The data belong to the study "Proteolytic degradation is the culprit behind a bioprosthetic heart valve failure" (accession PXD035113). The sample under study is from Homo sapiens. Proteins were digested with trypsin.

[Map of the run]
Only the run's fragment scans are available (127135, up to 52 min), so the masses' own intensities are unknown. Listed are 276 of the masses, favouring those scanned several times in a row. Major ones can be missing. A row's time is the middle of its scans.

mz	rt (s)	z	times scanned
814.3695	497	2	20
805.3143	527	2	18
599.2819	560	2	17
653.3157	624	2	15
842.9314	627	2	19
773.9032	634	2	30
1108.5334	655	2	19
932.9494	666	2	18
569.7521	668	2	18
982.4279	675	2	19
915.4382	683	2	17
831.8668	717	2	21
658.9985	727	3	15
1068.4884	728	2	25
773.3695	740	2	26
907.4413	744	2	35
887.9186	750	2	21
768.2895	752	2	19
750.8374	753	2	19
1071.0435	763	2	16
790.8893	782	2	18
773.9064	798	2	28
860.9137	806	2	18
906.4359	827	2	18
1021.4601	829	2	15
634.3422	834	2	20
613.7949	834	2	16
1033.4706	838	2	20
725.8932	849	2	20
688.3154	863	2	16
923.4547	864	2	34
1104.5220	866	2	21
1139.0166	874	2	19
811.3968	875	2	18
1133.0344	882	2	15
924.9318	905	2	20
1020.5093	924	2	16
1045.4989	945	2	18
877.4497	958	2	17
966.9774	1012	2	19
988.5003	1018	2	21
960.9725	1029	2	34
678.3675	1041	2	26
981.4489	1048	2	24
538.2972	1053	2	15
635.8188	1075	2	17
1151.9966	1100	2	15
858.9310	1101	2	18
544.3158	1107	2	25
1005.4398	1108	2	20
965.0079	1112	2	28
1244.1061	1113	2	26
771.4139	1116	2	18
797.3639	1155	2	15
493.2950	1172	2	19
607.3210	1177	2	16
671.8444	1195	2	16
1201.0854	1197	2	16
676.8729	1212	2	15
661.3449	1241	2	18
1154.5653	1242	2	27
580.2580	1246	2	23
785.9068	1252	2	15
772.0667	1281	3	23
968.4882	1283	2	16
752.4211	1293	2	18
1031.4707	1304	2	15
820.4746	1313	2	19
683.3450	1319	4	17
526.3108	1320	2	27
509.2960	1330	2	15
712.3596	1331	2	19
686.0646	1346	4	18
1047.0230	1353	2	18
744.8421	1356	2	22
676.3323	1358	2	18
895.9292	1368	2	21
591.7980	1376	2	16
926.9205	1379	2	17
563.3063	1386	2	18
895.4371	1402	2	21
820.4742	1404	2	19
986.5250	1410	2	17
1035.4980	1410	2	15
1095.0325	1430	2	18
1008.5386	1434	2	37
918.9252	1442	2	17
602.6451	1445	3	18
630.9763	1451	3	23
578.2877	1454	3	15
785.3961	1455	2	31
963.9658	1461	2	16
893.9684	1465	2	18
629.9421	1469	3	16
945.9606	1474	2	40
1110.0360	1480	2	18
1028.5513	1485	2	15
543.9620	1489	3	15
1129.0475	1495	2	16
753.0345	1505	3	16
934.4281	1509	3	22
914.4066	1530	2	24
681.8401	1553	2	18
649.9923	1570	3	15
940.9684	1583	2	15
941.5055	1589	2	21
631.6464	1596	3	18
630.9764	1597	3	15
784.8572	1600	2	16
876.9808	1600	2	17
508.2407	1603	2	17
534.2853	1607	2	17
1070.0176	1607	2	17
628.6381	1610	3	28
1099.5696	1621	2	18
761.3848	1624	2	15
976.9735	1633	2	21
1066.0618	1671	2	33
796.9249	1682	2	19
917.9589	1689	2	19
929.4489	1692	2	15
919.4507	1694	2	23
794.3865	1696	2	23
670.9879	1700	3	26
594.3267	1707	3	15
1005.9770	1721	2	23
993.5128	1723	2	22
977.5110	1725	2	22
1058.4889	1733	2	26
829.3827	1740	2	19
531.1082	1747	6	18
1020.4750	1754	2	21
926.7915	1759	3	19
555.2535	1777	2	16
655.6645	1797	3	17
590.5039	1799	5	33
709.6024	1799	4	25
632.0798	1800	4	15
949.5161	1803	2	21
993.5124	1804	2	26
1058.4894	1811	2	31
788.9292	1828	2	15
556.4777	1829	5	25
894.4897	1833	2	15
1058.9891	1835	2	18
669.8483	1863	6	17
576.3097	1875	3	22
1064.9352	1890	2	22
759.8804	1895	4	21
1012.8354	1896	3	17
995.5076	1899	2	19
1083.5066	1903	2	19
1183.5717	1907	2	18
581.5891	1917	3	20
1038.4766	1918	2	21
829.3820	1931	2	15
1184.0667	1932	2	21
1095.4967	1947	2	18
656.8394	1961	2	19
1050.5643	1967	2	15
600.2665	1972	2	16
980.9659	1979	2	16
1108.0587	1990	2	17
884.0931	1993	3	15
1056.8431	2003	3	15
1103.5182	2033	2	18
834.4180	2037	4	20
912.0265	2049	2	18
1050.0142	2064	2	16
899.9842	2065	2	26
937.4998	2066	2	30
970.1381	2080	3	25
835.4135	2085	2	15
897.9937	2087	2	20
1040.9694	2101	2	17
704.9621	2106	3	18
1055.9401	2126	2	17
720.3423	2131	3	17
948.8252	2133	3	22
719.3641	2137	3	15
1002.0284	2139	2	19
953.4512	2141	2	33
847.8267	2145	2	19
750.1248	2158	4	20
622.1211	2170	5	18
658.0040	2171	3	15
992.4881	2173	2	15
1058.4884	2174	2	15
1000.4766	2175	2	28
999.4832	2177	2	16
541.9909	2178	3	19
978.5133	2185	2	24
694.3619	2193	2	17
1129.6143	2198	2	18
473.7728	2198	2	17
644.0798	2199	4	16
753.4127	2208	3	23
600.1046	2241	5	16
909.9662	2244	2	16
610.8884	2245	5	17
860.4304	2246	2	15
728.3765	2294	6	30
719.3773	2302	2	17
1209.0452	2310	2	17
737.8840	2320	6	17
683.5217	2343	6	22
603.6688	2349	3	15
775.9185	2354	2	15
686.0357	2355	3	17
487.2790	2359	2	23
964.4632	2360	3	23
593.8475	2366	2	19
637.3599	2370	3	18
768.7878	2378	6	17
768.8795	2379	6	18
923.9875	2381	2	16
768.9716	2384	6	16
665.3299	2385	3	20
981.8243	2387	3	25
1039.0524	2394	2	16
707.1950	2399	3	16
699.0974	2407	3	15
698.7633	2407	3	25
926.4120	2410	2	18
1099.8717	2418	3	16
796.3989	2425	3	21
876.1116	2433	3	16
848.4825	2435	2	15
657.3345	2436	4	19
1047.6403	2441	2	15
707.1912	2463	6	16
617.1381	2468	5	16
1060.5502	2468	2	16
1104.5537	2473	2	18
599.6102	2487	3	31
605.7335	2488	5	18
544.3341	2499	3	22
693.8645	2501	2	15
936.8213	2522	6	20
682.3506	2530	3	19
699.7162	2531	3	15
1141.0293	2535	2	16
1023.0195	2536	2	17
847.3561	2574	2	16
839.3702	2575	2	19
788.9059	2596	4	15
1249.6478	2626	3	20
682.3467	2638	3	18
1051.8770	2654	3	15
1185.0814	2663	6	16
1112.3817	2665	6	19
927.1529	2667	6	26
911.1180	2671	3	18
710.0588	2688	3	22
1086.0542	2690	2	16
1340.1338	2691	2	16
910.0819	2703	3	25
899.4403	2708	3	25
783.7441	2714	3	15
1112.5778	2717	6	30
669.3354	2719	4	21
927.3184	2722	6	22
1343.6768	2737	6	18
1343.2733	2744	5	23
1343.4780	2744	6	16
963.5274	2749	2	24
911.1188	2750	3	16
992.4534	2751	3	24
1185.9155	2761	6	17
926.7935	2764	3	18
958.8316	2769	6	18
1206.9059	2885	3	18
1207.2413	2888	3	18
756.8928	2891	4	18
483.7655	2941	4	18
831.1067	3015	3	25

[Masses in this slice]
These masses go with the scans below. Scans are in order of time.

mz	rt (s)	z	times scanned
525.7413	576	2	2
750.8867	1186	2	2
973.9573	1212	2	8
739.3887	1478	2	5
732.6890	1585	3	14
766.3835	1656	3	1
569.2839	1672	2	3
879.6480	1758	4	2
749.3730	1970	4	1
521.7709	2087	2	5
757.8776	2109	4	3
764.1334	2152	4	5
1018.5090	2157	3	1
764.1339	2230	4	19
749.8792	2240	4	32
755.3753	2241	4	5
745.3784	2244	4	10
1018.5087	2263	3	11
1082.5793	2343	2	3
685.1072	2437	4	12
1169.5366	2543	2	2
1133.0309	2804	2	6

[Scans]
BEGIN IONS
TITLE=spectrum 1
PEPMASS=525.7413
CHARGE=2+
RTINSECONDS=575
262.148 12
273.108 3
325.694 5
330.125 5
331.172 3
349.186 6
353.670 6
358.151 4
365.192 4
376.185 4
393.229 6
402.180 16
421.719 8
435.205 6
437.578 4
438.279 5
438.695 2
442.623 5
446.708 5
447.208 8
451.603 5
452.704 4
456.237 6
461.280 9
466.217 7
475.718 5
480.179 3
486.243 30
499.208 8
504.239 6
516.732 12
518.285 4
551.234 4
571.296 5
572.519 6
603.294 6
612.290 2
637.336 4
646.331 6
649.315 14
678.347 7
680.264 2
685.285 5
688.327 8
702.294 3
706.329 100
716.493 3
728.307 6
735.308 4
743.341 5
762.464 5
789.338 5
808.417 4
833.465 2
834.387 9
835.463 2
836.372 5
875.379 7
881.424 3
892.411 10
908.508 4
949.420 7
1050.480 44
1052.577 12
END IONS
Putative peptide: TGWGYHSSR
Conf.: very strong
Peak identities: 706.329 (y6), 1050.480 (prec), 486.243 (y4), 402.180 (b4), 649.315 (y5), 516.732 (prec-H2O(2+)), 262.148 (y2), 892.411 (y7), 688.327 (y6-H2O), 949.420 (y8), 466.217 (y8-H2O(2+)), 875.379 (y7-NH3), 353.670 (y6(2+)), 349.186 (y3), 446.708 (y7(2+)), 789.338 (b7), 358.151 (internal GYH), 702.294 (b6), 331.172 (y3-H2O)

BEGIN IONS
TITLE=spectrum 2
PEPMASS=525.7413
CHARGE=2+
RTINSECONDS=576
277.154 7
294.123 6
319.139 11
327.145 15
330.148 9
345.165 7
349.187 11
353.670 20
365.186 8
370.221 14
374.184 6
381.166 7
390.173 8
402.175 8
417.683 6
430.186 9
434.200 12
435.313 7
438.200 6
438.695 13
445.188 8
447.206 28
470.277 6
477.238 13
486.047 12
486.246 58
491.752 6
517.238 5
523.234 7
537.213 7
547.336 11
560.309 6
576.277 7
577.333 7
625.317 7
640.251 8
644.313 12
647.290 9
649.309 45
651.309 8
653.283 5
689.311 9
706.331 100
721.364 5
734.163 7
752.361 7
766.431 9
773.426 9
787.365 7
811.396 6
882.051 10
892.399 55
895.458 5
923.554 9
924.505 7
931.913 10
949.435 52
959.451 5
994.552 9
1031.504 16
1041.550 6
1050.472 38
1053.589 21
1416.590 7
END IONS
Same precursor as scan 1 and at about the same time. The peaks in common include scan 1's b4, y3, y4, y5, y6, y6(2+) and y8.
Putative peptide: TGWGYHSSR
Conf.: very strong
Peak identities: 706.331 (y6), 486.246 (y4), 949.435 (y8), 649.309 (y5), 353.670 (y6(2+)), 327.145 (b3-H2O), 349.187 (y3), 689.311 (y6-NH3), 445.188 (internal GYHS), 402.175 (b4), 374.184 (a4), 438.200 (y7-NH3(2+))

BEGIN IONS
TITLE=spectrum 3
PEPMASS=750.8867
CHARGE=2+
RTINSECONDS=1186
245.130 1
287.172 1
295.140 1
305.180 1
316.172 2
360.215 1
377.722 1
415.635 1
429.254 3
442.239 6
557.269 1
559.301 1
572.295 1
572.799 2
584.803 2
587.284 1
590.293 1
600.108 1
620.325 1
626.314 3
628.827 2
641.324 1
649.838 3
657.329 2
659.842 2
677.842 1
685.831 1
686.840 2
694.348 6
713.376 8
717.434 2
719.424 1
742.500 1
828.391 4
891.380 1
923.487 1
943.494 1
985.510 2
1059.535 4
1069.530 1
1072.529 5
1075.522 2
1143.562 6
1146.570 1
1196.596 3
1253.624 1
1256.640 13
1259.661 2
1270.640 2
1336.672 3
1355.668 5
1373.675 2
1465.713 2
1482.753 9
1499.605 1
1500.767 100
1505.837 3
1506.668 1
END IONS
Putative peptide: IMIAMLDRDHTGK
Conf.: very strong
Peak identities: 1500.767 (prec), 1256.640 (y11), 713.376 (y6), 442.239 (y4), 694.348 (y12(2+)), 1143.562 (y10), 1072.529 (y9), 1059.535 (b9), 828.391 (y7), 1196.596 (b10), 429.254 (b4), 1336.672 (b12-H2O), 316.172 (internal MIA), 628.827 (y11(2+)), 923.487 (y8-H2O), 287.172 (y3-H2O), 305.180 (y3), 685.831 (y12-NH3(2+)), 590.293 (b10-NH3(2+)), 245.130 (b2), 557.269 (y5), 677.842 (b12(2+))

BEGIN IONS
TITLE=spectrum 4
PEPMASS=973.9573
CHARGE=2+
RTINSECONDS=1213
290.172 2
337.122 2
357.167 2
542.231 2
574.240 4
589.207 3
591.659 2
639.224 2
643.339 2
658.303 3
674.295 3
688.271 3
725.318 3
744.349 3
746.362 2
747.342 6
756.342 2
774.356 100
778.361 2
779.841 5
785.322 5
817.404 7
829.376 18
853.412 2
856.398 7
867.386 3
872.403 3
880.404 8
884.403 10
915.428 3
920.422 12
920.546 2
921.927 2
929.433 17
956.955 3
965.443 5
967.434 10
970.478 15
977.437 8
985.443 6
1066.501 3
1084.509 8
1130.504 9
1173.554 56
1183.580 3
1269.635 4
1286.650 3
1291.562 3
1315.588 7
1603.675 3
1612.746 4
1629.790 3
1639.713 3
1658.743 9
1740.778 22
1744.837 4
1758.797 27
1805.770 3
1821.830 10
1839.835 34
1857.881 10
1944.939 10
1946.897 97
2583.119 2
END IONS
Putative peptide: RQEC[Carbamidomethyl]SIPVC[Carbamidomethyl]GQDQVTVA
Conf.: very strong
Peak identities: 774.356 (b6), 1946.897 (prec), 1173.554 (y11), 1839.835 (b16-H2O), 1758.797 (b15), 1740.778 (b15-H2O), 829.376 (b14(2+)), 929.433 (b16(2+)), 970.478 (b8), 920.422 (b16-H2O(2+)), 1130.504 (b9), 977.437 (y9), 817.404 (y8), 1315.588 (b11), 779.841 (b13(2+)), 965.443 (prec-NH3(2+)), 574.240 (b4), 658.303 (b11(2+)), 1286.650 (y12), 290.172 (y3), 746.362 (a6), 756.342 (b6-H2O)

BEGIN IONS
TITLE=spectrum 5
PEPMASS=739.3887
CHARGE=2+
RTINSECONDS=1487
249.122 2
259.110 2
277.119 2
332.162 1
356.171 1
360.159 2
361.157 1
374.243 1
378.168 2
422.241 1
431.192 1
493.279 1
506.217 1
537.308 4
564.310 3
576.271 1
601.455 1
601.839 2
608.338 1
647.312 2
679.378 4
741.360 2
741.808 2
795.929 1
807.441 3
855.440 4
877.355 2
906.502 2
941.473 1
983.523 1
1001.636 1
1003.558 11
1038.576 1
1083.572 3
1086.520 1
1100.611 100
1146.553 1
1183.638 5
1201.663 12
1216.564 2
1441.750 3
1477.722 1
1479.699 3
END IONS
Putative peptide: EFTPPVQAAYQKV
Conf.: very strong
Peak identities: 1100.611 (y10), 1201.663 (y11), 1003.558 (y9), 1183.638 (y11-H2O), 679.378 (y6), 537.308 (y4), 1083.572 (y10-NH3), 807.441 (y7), 378.168 (b3), 906.502 (y8), 277.119 (b2), 360.159 (b3-H2O), 249.122 (a2), 259.110 (b2-H2O), 422.241 (internal PPVQ), 608.338 (y5), 374.243 (y3), 1086.520 (b10-H2O), 493.279 (internal PPVQA), 941.473 (b9)

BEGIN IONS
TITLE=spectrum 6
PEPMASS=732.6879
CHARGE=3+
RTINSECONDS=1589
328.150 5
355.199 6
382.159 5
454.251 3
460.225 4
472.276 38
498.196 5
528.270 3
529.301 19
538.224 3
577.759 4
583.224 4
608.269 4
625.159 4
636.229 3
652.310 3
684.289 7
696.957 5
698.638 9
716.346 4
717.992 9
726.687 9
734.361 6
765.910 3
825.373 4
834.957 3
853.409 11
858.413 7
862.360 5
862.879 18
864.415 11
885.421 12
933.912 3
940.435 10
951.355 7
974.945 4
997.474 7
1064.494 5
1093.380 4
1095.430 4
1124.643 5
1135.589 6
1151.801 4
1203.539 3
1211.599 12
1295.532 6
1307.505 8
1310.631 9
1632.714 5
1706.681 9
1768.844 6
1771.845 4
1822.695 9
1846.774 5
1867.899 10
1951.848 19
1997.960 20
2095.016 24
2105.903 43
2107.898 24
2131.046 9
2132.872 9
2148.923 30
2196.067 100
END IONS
Putative peptide: TPEVTC[Carbamidomethyl]VVVD[Carbamidomethyl]VSHEDPEVK
Conf.: moderate
Peak identities: 472.276 (y4), 2095.016 (y18), 1997.960 (y17), 862.879 (b15(2+)), 885.421 (y15(2+)), 853.409 (y7), 940.435 (y8), 1310.631 (y11), 726.687 (prec-H2O(3+)), 328.150 (b3), 460.225 (internal VTC[Carbamidomethyl]V), 716.346 (y6), 528.270 (b5)

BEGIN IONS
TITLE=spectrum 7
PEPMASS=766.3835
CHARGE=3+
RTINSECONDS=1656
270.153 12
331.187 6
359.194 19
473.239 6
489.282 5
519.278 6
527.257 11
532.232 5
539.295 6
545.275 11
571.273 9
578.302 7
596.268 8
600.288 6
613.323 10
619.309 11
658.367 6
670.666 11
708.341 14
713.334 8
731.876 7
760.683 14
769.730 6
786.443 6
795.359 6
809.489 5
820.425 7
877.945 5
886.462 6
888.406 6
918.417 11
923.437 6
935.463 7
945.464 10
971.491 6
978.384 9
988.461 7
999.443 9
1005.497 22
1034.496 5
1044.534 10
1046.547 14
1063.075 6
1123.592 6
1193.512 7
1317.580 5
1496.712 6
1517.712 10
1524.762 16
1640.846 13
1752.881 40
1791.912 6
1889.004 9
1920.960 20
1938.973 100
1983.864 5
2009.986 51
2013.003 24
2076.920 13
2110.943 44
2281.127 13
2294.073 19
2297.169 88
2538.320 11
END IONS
Putative peptide: SSLAWLDEHTLVTTSHDASVK
Conf.: strong
Peak identities: 1938.973 (y17), 2009.986 (y18), 1752.881 (y16), 1005.497 (y18(2+)), 1920.960 (y17-H2O), 359.194 (b4), 1524.762 (y14), 670.666 (y18(3+)), 545.275 (b5), 527.257 (b5-H2O), 945.464 (y9), 1044.534 (y10), 519.278 (y5), 658.367 (b6), 473.239 (y9(2+))

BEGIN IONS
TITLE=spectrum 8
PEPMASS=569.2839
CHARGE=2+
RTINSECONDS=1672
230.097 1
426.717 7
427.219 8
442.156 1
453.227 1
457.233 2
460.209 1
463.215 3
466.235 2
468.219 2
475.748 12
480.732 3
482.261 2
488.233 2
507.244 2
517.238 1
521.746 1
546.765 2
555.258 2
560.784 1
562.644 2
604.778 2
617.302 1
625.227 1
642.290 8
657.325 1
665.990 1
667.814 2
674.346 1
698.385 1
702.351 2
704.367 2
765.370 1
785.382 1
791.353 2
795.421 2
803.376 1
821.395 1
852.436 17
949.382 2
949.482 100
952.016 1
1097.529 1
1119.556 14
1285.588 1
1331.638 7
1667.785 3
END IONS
Putative peptide: STPPIC[Carbamidomethyl]SFTK
Conf.: moderate
Peak identities: 949.482 (y8), 852.436 (y7), 642.290 (y5), 426.717 (y7(2+)), 482.261 (y4), 466.235 (y8-H2O(2+)), 555.258 (internal PPIC[Carbamidomethyl]S)

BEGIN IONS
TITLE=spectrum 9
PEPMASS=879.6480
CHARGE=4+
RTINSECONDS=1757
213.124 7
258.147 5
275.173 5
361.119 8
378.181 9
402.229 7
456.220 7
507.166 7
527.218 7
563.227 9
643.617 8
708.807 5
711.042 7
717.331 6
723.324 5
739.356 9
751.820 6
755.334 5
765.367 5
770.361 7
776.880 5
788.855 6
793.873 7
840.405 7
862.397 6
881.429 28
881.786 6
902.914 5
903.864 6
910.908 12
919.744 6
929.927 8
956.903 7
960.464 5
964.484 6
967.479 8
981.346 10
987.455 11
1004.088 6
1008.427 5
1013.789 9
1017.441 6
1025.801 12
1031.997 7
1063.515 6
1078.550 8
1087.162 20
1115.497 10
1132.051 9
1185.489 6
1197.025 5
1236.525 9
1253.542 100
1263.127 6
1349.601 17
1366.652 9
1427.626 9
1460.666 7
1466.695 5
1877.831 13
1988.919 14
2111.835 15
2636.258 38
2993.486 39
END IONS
Putative peptide: SAVQGPPERDLC[Carbamidomethyl]GC[Carbamidomethyl]YSVSSVLPGC[Carbamidomethyl]AEPWN[Deamidated]HGK
Conf.: weak
Peak identities: 1253.542 (y11), 1988.919 (y18), 1236.525 (y11-NH3), 739.356 (y6), 929.927 (b17-H2O(2+)), 361.119 (internal C[Carbamidomethyl]AE), 456.220 (y4), 1017.441 (b19-NH3(2+)), 258.147 (b3), 755.334 (b14-H2O(2+))

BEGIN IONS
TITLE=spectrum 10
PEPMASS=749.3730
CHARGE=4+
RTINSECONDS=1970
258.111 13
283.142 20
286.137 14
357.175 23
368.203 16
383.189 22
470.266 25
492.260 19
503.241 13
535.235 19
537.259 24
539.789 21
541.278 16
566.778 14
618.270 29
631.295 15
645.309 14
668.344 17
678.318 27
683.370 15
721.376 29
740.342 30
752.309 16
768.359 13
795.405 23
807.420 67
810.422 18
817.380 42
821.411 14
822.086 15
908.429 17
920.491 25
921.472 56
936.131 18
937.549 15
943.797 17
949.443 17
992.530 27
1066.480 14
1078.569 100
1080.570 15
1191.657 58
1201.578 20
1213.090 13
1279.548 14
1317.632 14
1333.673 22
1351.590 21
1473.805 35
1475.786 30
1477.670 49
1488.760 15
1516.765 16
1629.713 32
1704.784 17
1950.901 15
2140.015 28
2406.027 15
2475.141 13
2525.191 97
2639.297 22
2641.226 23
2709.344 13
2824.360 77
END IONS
Putative peptide: VADALT[Dehydrated]NAVAHVDDM[Oxidation]PNALSALSDLHAHK
Conf.: very weak
Close rivals: VADALTNAVAHVD[Dehydrated]DM[Oxidation]PNALSALSDLHAHK (very weak); VADALTNAVAHVDD[Dehydrated]M[Oxidation]PNALSALSDLHAHK (very weak)
These differ only in where the modification sits.
Peak identities for the leading candidate: 1078.569 (y10), 2525.191 (y24), 2824.360 (y27), 807.420 (y7), 1191.657 (y11), 1473.805 (y14), 2140.015 (y20-H2O), 920.491 (y8), 470.266 (b5), 357.175 (b4), 539.789 (y10(2+)), 283.142 (internal PNA), 492.260 (y4), 286.137 (b3), 258.111 (internal ADA), 2709.344 (y26), 1213.090 (y23-NH3(2+))

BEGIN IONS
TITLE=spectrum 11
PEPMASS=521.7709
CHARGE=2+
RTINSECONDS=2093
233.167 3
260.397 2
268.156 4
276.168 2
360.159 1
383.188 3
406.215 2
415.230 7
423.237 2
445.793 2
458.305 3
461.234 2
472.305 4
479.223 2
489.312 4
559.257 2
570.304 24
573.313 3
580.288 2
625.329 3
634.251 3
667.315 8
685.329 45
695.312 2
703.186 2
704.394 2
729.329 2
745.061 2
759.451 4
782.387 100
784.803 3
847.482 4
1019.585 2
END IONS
Putative peptide: LFPDFFTR
Conf.: very strong
Peak identities: 782.387 (y6), 685.329 (y5), 570.304 (y4), 383.188 (y6-NH3(2+)), 233.167 (a2), 423.237 (y3), 406.215 (y3-NH3), 276.168 (y2), 360.159 (internal FPD)

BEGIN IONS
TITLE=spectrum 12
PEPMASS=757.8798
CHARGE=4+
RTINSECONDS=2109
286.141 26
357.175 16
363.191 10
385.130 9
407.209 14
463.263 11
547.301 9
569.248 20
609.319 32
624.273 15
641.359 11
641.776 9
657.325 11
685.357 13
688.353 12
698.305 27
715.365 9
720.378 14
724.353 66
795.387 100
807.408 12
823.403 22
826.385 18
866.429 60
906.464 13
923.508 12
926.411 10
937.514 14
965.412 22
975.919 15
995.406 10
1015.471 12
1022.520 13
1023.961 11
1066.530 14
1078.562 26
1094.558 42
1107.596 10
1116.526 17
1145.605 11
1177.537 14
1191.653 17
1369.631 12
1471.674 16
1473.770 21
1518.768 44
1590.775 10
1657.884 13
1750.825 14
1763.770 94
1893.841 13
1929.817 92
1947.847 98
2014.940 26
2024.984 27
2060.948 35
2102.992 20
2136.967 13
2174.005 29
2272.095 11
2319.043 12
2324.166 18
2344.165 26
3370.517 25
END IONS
Putative peptide: VADALTNAVAH[Oxidation]VDDM[Oxidation]PNALSALSDLHAHK
Conf.: very weak
Close rivals: VADALTNAVAHVDDM[Oxidation]P[Oxidation]NALSALSDLHAHK (very weak)
These differ only in where the modification sits.
Peak identities for the leading candidate: 2174.005 (y20), 1078.562 (y10), 286.141 (b3), 2344.165 (y22), 1473.770 (y14), 2102.992 (y19), 1191.653 (y11), 357.175 (b4), 720.378 (y6), 685.357 (b7), 807.408 (y7)

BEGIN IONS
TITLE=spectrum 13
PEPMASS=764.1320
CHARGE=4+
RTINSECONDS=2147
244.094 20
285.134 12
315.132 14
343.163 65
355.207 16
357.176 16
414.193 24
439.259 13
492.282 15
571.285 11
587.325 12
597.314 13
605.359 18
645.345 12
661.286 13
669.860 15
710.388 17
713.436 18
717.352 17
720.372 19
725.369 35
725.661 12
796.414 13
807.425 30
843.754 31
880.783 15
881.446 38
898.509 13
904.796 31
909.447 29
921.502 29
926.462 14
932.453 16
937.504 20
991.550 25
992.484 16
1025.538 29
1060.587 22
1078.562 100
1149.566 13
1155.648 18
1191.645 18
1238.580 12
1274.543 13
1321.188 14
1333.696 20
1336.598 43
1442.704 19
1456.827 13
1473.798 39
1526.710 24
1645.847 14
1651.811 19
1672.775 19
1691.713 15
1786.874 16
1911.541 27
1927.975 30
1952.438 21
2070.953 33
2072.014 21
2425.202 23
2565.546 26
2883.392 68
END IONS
Putative peptide: [Carbamidomethyl]-VADALTNAVAHVDDMPNALSALSDLHAHK
Conf.: very weak
Close rivals: VADALTNAVAH[Carbamidomethyl]VDDMPNALSALSDLHAHK (very weak)
These differ only in where the modification sits.
Peak identities for the leading candidate: 1078.562 (y10), 343.163 (b3), 1473.798 (y14), 725.369 (b14(2+)), 807.425 (y7), 909.447 (y17-NH3(2+)), 991.550 (y9), 414.193 (b4), 720.372 (y6), 1191.645 (y11), 605.359 (y5), 355.207 (y3), 880.783 (y25(3+)), 587.325 (y11-H2O(2+))

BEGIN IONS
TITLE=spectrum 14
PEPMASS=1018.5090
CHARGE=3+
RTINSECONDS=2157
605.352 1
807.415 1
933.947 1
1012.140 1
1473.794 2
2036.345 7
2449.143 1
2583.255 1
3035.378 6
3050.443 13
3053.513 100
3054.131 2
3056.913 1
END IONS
Putative peptide: not identified

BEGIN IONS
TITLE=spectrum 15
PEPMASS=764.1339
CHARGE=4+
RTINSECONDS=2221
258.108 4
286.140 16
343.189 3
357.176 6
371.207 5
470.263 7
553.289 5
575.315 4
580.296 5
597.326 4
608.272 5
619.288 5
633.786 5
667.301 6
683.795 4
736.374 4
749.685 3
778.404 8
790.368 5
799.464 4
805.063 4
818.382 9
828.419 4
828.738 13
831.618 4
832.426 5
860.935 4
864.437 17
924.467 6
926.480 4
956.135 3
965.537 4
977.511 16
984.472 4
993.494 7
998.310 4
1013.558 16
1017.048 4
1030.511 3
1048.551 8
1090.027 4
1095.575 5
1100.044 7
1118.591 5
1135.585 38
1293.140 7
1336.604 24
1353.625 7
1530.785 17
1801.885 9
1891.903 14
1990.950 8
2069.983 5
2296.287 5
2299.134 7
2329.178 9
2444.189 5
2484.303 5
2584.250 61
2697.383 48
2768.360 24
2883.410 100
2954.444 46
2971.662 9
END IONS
Putative peptide: VADALTNAVAHVDDMPNALSALSDLH[Carbamidomethyl]AHK
Conf.: very weak
Close rivals: VADALTNAVAHVDDMPNALSALSDLHAH[Carbamidomethyl]K (very weak); VADALTNAVAHVDDMPNALSALSD[Carbamidomethyl]LHAHK (very weak)
These differ only in where the modification sits.
Peak identities for the leading candidate: 2883.410 (y27), 2584.250 (y24), 2697.383 (y25), 2954.444 (y28), 1135.585 (y10), 2768.360 (y26), 1530.785 (y14), 864.437 (y7), 977.511 (y8), 286.140 (b3), 1891.903 (y17), 1990.950 (y18), 1048.551 (y9), 470.263 (b5), 1100.044 (y20(2+)), 357.176 (b4), 553.289 (b6-H2O), 258.108 (internal ADA), 828.419 (y23(3+)), 926.480 (b10), 1030.511 (b21-NH3(2+))

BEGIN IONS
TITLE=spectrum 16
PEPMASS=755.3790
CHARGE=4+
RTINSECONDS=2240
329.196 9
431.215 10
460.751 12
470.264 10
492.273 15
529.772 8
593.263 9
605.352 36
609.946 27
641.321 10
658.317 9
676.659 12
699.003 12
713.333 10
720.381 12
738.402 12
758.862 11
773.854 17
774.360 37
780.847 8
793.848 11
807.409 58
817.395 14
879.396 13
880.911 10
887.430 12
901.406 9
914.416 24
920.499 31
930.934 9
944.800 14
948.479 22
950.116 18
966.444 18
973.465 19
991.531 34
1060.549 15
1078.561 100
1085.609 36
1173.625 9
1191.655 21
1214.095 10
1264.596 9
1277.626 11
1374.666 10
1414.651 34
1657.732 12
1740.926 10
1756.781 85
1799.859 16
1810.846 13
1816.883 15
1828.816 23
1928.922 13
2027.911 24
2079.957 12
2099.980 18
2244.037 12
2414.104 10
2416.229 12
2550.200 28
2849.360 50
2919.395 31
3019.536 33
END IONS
Putative peptide: VADALTNAVAHVDDMPNALSALSDLHAHK with a sodium ion in place of a proton (+21.982 Da) (unlocalised)
Conf.: strong
Peak identities: 1078.561 (y10), 1756.781 (b17), 807.409 (y7), 605.352 (y5), 1414.651 (b14), 991.531 (y9), 920.499 (y8), 2919.395 (y28), 2027.911 (b20), 914.416 (b18(2+)), 1191.655 (y11), 950.116 (y27(3+)), 1060.549 (y10-H2O), 492.273 (y4), 460.751 (y8(2+)), 720.381 (y6), 1277.626 (b13), 2414.104 (b24), 470.264 (b5), 1173.625 (y11-H2O)

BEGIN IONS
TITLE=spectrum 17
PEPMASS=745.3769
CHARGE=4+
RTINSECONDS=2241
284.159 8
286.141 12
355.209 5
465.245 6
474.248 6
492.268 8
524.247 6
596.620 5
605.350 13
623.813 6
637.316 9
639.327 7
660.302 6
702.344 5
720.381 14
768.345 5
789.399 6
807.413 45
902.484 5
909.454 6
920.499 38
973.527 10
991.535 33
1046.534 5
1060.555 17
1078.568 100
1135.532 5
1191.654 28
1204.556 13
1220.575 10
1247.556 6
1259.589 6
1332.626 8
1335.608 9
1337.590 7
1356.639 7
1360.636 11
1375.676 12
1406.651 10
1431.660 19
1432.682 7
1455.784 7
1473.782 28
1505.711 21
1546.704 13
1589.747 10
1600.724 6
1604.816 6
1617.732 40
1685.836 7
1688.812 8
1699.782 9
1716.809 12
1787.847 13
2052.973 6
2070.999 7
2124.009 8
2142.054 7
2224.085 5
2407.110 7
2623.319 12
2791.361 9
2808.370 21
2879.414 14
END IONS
Against scan 16, this peptide measures about 40.01 Da lighter. The peaks in common include that scan's y4, y5, y6, y7, y8, y9, y10 and y11. Shifted by that mass: that scan's b17 to 1716.809, y28 to 2879.414.
Putative peptide: VADALTNAVAHVDD[Dehydrated]MPNALSALSDLHAHK
Conf.: weak
Close rivals: VADALT[Dehydrated]NAVAHVDDMPNALSALSDLHAHK (very weak); VADALTNAVAHVD[Dehydrated]DMPNALSALSDLHAHK (very weak)
These differ only in where the modification sits.
Peak identities for the leading candidate: 1078.568 (y10), 807.413 (y7), 920.499 (y8), 991.535 (y9), 1191.654 (y11), 1473.782 (y14), 1505.711 (b15), 2808.370 (y27), 1060.555 (y10-H2O), 2879.414 (y28), 720.381 (y6), 605.350 (y5), 1787.847 (b18), 1716.809 (b17), 286.141 (b3), 973.527 (y9-H2O), 2791.361 (y27-NH3), 1699.782 (b17-NH3), 2124.009 (y20), 492.268 (y4), 1688.812 (a17), 1455.784 (y14-H2O), 1356.639 (b14-H2O), 639.327 (b13(2+)), 789.399 (y7-H2O), 2052.973 (y19), 1604.816 (y15), 355.209 (y3), 902.484 (y8-H2O), 1046.534 (b11-NH3)

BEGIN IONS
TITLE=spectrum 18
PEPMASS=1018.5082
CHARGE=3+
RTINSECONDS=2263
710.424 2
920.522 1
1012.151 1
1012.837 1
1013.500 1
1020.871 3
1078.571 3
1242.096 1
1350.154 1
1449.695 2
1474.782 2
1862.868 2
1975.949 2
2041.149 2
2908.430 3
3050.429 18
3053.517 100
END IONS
Putative peptide: VADALTNAVAH[Carbamidomethyl]VDDMPNALSALSDLHAHK
Conf.: very weak
Close rivals: VADALTNAVAHVD[Carbamidomethyl]DMPNALSALSDLHAHK (very weak); VADALTNAVAHVDD[Carbamidomethyl]MPNALSALSDLHAHK (very weak)
These differ only in where the modification sits.
Peak identities for the leading candidate: 3053.517 (prec), 1078.571 (y10), 1862.868 (b18), 1975.949 (b19), 1449.695 (b14), 1350.154 (b26(2+)), 1012.837 (prec-NH3(3+)), 1242.096 (y23(2+))

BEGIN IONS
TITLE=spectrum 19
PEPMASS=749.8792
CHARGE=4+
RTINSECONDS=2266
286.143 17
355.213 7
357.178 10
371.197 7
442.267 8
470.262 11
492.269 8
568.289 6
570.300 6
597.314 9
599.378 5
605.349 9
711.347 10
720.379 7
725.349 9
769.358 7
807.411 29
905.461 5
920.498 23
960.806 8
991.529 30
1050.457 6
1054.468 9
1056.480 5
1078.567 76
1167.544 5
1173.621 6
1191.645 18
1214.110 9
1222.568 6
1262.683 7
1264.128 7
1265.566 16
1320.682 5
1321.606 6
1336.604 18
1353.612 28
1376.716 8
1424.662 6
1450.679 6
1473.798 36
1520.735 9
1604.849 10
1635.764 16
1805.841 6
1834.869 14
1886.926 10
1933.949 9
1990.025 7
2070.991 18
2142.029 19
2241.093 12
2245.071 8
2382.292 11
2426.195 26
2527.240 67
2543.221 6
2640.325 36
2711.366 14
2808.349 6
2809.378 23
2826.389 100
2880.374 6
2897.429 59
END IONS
Against scan 16, this peptide measures about 22.00 Da lighter. Recurring here: that scan's y4, y5, y6, y7, y8, y9, y10 and y11. Moved by the same mass: that scan's y28 to 2897.429.
Putative peptide: VADALTNAVAHVDDMPNALSALSDLHAHK
Conf.: very strong
Peak identities: 2826.389 (y27), 1078.567 (y10), 2527.240 (y24), 2897.429 (y28), 1473.798 (y14), 2640.325 (y25), 991.529 (y9), 807.411 (y7), 2426.195 (y23), 920.498 (y8), 2809.378 (y27-NH3), 2142.029 (y20), 2070.991 (y19), 1191.645 (y11), 286.143 (b3), 2711.366 (y26), 1834.869 (y17), 2241.093 (y21), 470.262 (b5), 357.178 (b4), 1604.849 (y15), 605.349 (y5), 1933.949 (y18), 1376.716 (y13), 442.267 (a5), 492.269 (y4), 1264.128 (y24(2+)), 720.379 (y6), 355.213 (y3), 1262.683 (y12), 2808.349 (y27-H2O), 1805.841 (b18), 2880.374 (y28-NH3), 1173.621 (y11-H2O), 1320.682 (y25(2+))

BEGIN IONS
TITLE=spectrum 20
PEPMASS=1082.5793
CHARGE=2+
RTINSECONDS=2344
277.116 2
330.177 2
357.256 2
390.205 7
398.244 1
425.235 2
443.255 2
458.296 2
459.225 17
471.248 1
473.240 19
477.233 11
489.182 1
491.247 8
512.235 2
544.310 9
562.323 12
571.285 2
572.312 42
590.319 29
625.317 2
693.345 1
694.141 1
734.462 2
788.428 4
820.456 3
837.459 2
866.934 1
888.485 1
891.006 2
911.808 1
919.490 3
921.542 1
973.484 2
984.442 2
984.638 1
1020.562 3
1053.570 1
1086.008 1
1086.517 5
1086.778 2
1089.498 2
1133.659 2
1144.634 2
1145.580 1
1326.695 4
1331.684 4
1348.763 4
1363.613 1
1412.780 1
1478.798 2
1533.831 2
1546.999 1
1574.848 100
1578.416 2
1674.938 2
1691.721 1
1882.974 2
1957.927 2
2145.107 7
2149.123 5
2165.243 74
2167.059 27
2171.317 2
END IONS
Putative peptide: FEITVPESQLTVSQFTLPK
Conf.: very strong
Peak identities: 1574.848 (y14), 572.312 (b5-H2O), 590.319 (b5), 473.240 (b4-H2O), 562.323 (a5), 491.247 (b4), 390.205 (b3), 1348.763 (y12), 1326.695 (b12-H2O), 1020.562 (y9), 820.456 (y7), 1133.659 (y10), 357.256 (y3), 277.116 (b2), 837.459 (y15(2+)), 458.296 (y4)

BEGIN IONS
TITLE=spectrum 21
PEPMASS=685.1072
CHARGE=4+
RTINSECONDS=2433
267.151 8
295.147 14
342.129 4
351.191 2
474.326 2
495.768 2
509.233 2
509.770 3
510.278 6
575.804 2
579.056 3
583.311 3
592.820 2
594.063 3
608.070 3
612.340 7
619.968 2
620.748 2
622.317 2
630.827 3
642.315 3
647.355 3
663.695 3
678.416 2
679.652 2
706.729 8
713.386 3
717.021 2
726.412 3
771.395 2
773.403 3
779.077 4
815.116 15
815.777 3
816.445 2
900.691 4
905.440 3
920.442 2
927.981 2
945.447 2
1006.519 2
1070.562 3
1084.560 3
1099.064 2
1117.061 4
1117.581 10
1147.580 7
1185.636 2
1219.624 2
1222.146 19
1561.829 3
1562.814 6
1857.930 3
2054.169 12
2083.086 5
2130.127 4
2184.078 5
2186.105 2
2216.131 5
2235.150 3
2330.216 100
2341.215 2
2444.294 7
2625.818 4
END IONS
Putative peptide: FFLPDEGKLQHLENELTHDIITK
Conf.: strong
Peak identities: 2330.216 (y20), 1222.146 (y21(2+)), 295.147 (b2), 267.151 (a2), 1562.814 (y13), 2216.131 (y19-NH3), 1117.061 (y19(2+)), 342.129 (internal PDE), 773.403 (y13-NH3(2+)), 663.695 (y17(3+)), 726.412 (y6), 583.311 (y10-H2O(2+)), 713.386 (b12(2+)), 474.326 (y4), 1006.519 (b17(2+)), 717.021 (b18(3+))

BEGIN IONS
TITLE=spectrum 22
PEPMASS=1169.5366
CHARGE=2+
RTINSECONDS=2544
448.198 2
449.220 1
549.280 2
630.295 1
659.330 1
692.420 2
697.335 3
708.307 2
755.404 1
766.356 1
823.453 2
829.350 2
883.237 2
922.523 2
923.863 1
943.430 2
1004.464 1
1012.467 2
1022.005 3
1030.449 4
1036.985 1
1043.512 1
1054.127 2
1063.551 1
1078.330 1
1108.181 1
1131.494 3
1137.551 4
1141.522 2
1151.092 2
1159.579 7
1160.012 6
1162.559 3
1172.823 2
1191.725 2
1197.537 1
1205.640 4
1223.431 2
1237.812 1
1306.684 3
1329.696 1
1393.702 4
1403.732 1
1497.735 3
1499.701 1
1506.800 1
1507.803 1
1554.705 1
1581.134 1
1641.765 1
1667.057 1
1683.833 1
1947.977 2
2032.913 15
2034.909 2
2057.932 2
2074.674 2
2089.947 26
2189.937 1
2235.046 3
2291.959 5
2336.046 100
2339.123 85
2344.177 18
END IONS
Putative peptide: TFPGFFSPM[Oxidation]LGE[Carbamidomethyl]FVSETESR
Conf.: very weak
Close rivals: TFPGFFSPM[Oxidation]LGEFVSE[Carbamidomethyl]TESR (very weak); TFPGFFSPM[Oxidation]LGEFVSETE[Carbamidomethyl]SR (very weak)
These differ only in where the modification sits.
Peak identities for the leading candidate: 2089.947 (y18), 697.335 (b6), 1141.522 (b10), 708.307 (y6), 766.356 (b7-H2O), 1554.705 (y13), 1641.765 (y14), 1036.985 (y18-NH3(2+)), 1197.537 (y10)

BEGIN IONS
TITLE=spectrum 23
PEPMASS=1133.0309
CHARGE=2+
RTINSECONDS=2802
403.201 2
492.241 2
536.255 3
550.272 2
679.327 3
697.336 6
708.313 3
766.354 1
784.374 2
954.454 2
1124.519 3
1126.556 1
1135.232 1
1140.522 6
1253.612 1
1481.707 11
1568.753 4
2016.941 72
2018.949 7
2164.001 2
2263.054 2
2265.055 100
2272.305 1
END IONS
Putative peptide: TFPGFFSPMLGEFVSETESR
Conf.: very strong
Peak identities: 2265.055 (prec), 2016.941 (y18), 1481.707 (y13), 697.336 (b6), 1140.522 (y10), 1568.753 (y14), 679.327 (b6-H2O), 1124.519 (prec-NH3(2+)), 536.255 (internal PGFFS), 708.313 (y6), 784.374 (b7), 2164.001 (y19), 550.272 (b5), 403.201 (b4), 492.241 (y4), 954.454 (y8), 1253.612 (y11), 766.354 (b7-H2O)

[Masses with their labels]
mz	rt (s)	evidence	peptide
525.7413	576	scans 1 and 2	TGWGYHSSR
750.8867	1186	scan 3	IMIAMLDRDHTGK
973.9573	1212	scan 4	RQEC[Carbamidomethyl]SIPVC[Carbamidomethyl]GQDQVTVA
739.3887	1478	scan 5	EFTPPVQAAYQKV
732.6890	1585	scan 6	TPEVTC[Carbamidomethyl]VVVD[Carbamidomethyl]VSHEDPEVK (uncertain)
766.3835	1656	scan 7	SSLAWLDEHTLVTTSHDASVK
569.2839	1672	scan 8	STPPIC[Carbamidomethyl]SFTK (uncertain)
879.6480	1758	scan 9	SAVQGPPERDLC[Carbamidomethyl]GC[Carbamidomethyl]YSVSSVLPGC[Carbamidomethyl]AEPWN[Deamidated]HGK (only a guess)
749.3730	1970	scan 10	VADALT[Dehydrated]NAVAHVDDM[Oxidation]PNALSALSDLHAHK (only a guess)
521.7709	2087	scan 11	LFPDFFTR
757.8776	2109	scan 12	VADALTNAVAH[Oxidation]VDDM[Oxidation]PNALSALSDLHAHK (only a guess)
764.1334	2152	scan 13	[Carbamidomethyl]-VADALTNAVAHVDDMPNALSALSDLHAHK (only a guess)
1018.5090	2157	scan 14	unlabelled
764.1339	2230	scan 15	VADALTNAVAHVDDMPNALSALSDLH[Carbamidomethyl]AHK (only a guess)
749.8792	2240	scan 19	VADALTNAVAHVDDMPNALSALSDLHAHK
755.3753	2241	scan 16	VADALTNAVAHVDDMPNALSALSDLHAHK and a sodium ion in place of a proton (+21.982 Da), position not fixed by the fragments
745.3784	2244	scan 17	VADALTNAVAHVDD[Dehydrated]MPNALSALSDLHAHK (site uncertain)
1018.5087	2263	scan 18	VADALTNAVAH[Carbamidomethyl]VDDMPNALSALSDLHAHK (only a guess)
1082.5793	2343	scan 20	FEITVPESQLTVSQFTLPK
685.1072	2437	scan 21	FFLPDEGKLQHLENELTHDIITK
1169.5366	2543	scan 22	TFPGFFSPM[Oxidation]LGE[Carbamidomethyl]FVSETESR (only a guess)
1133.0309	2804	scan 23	TFPGFFSPMLGEFVSETESR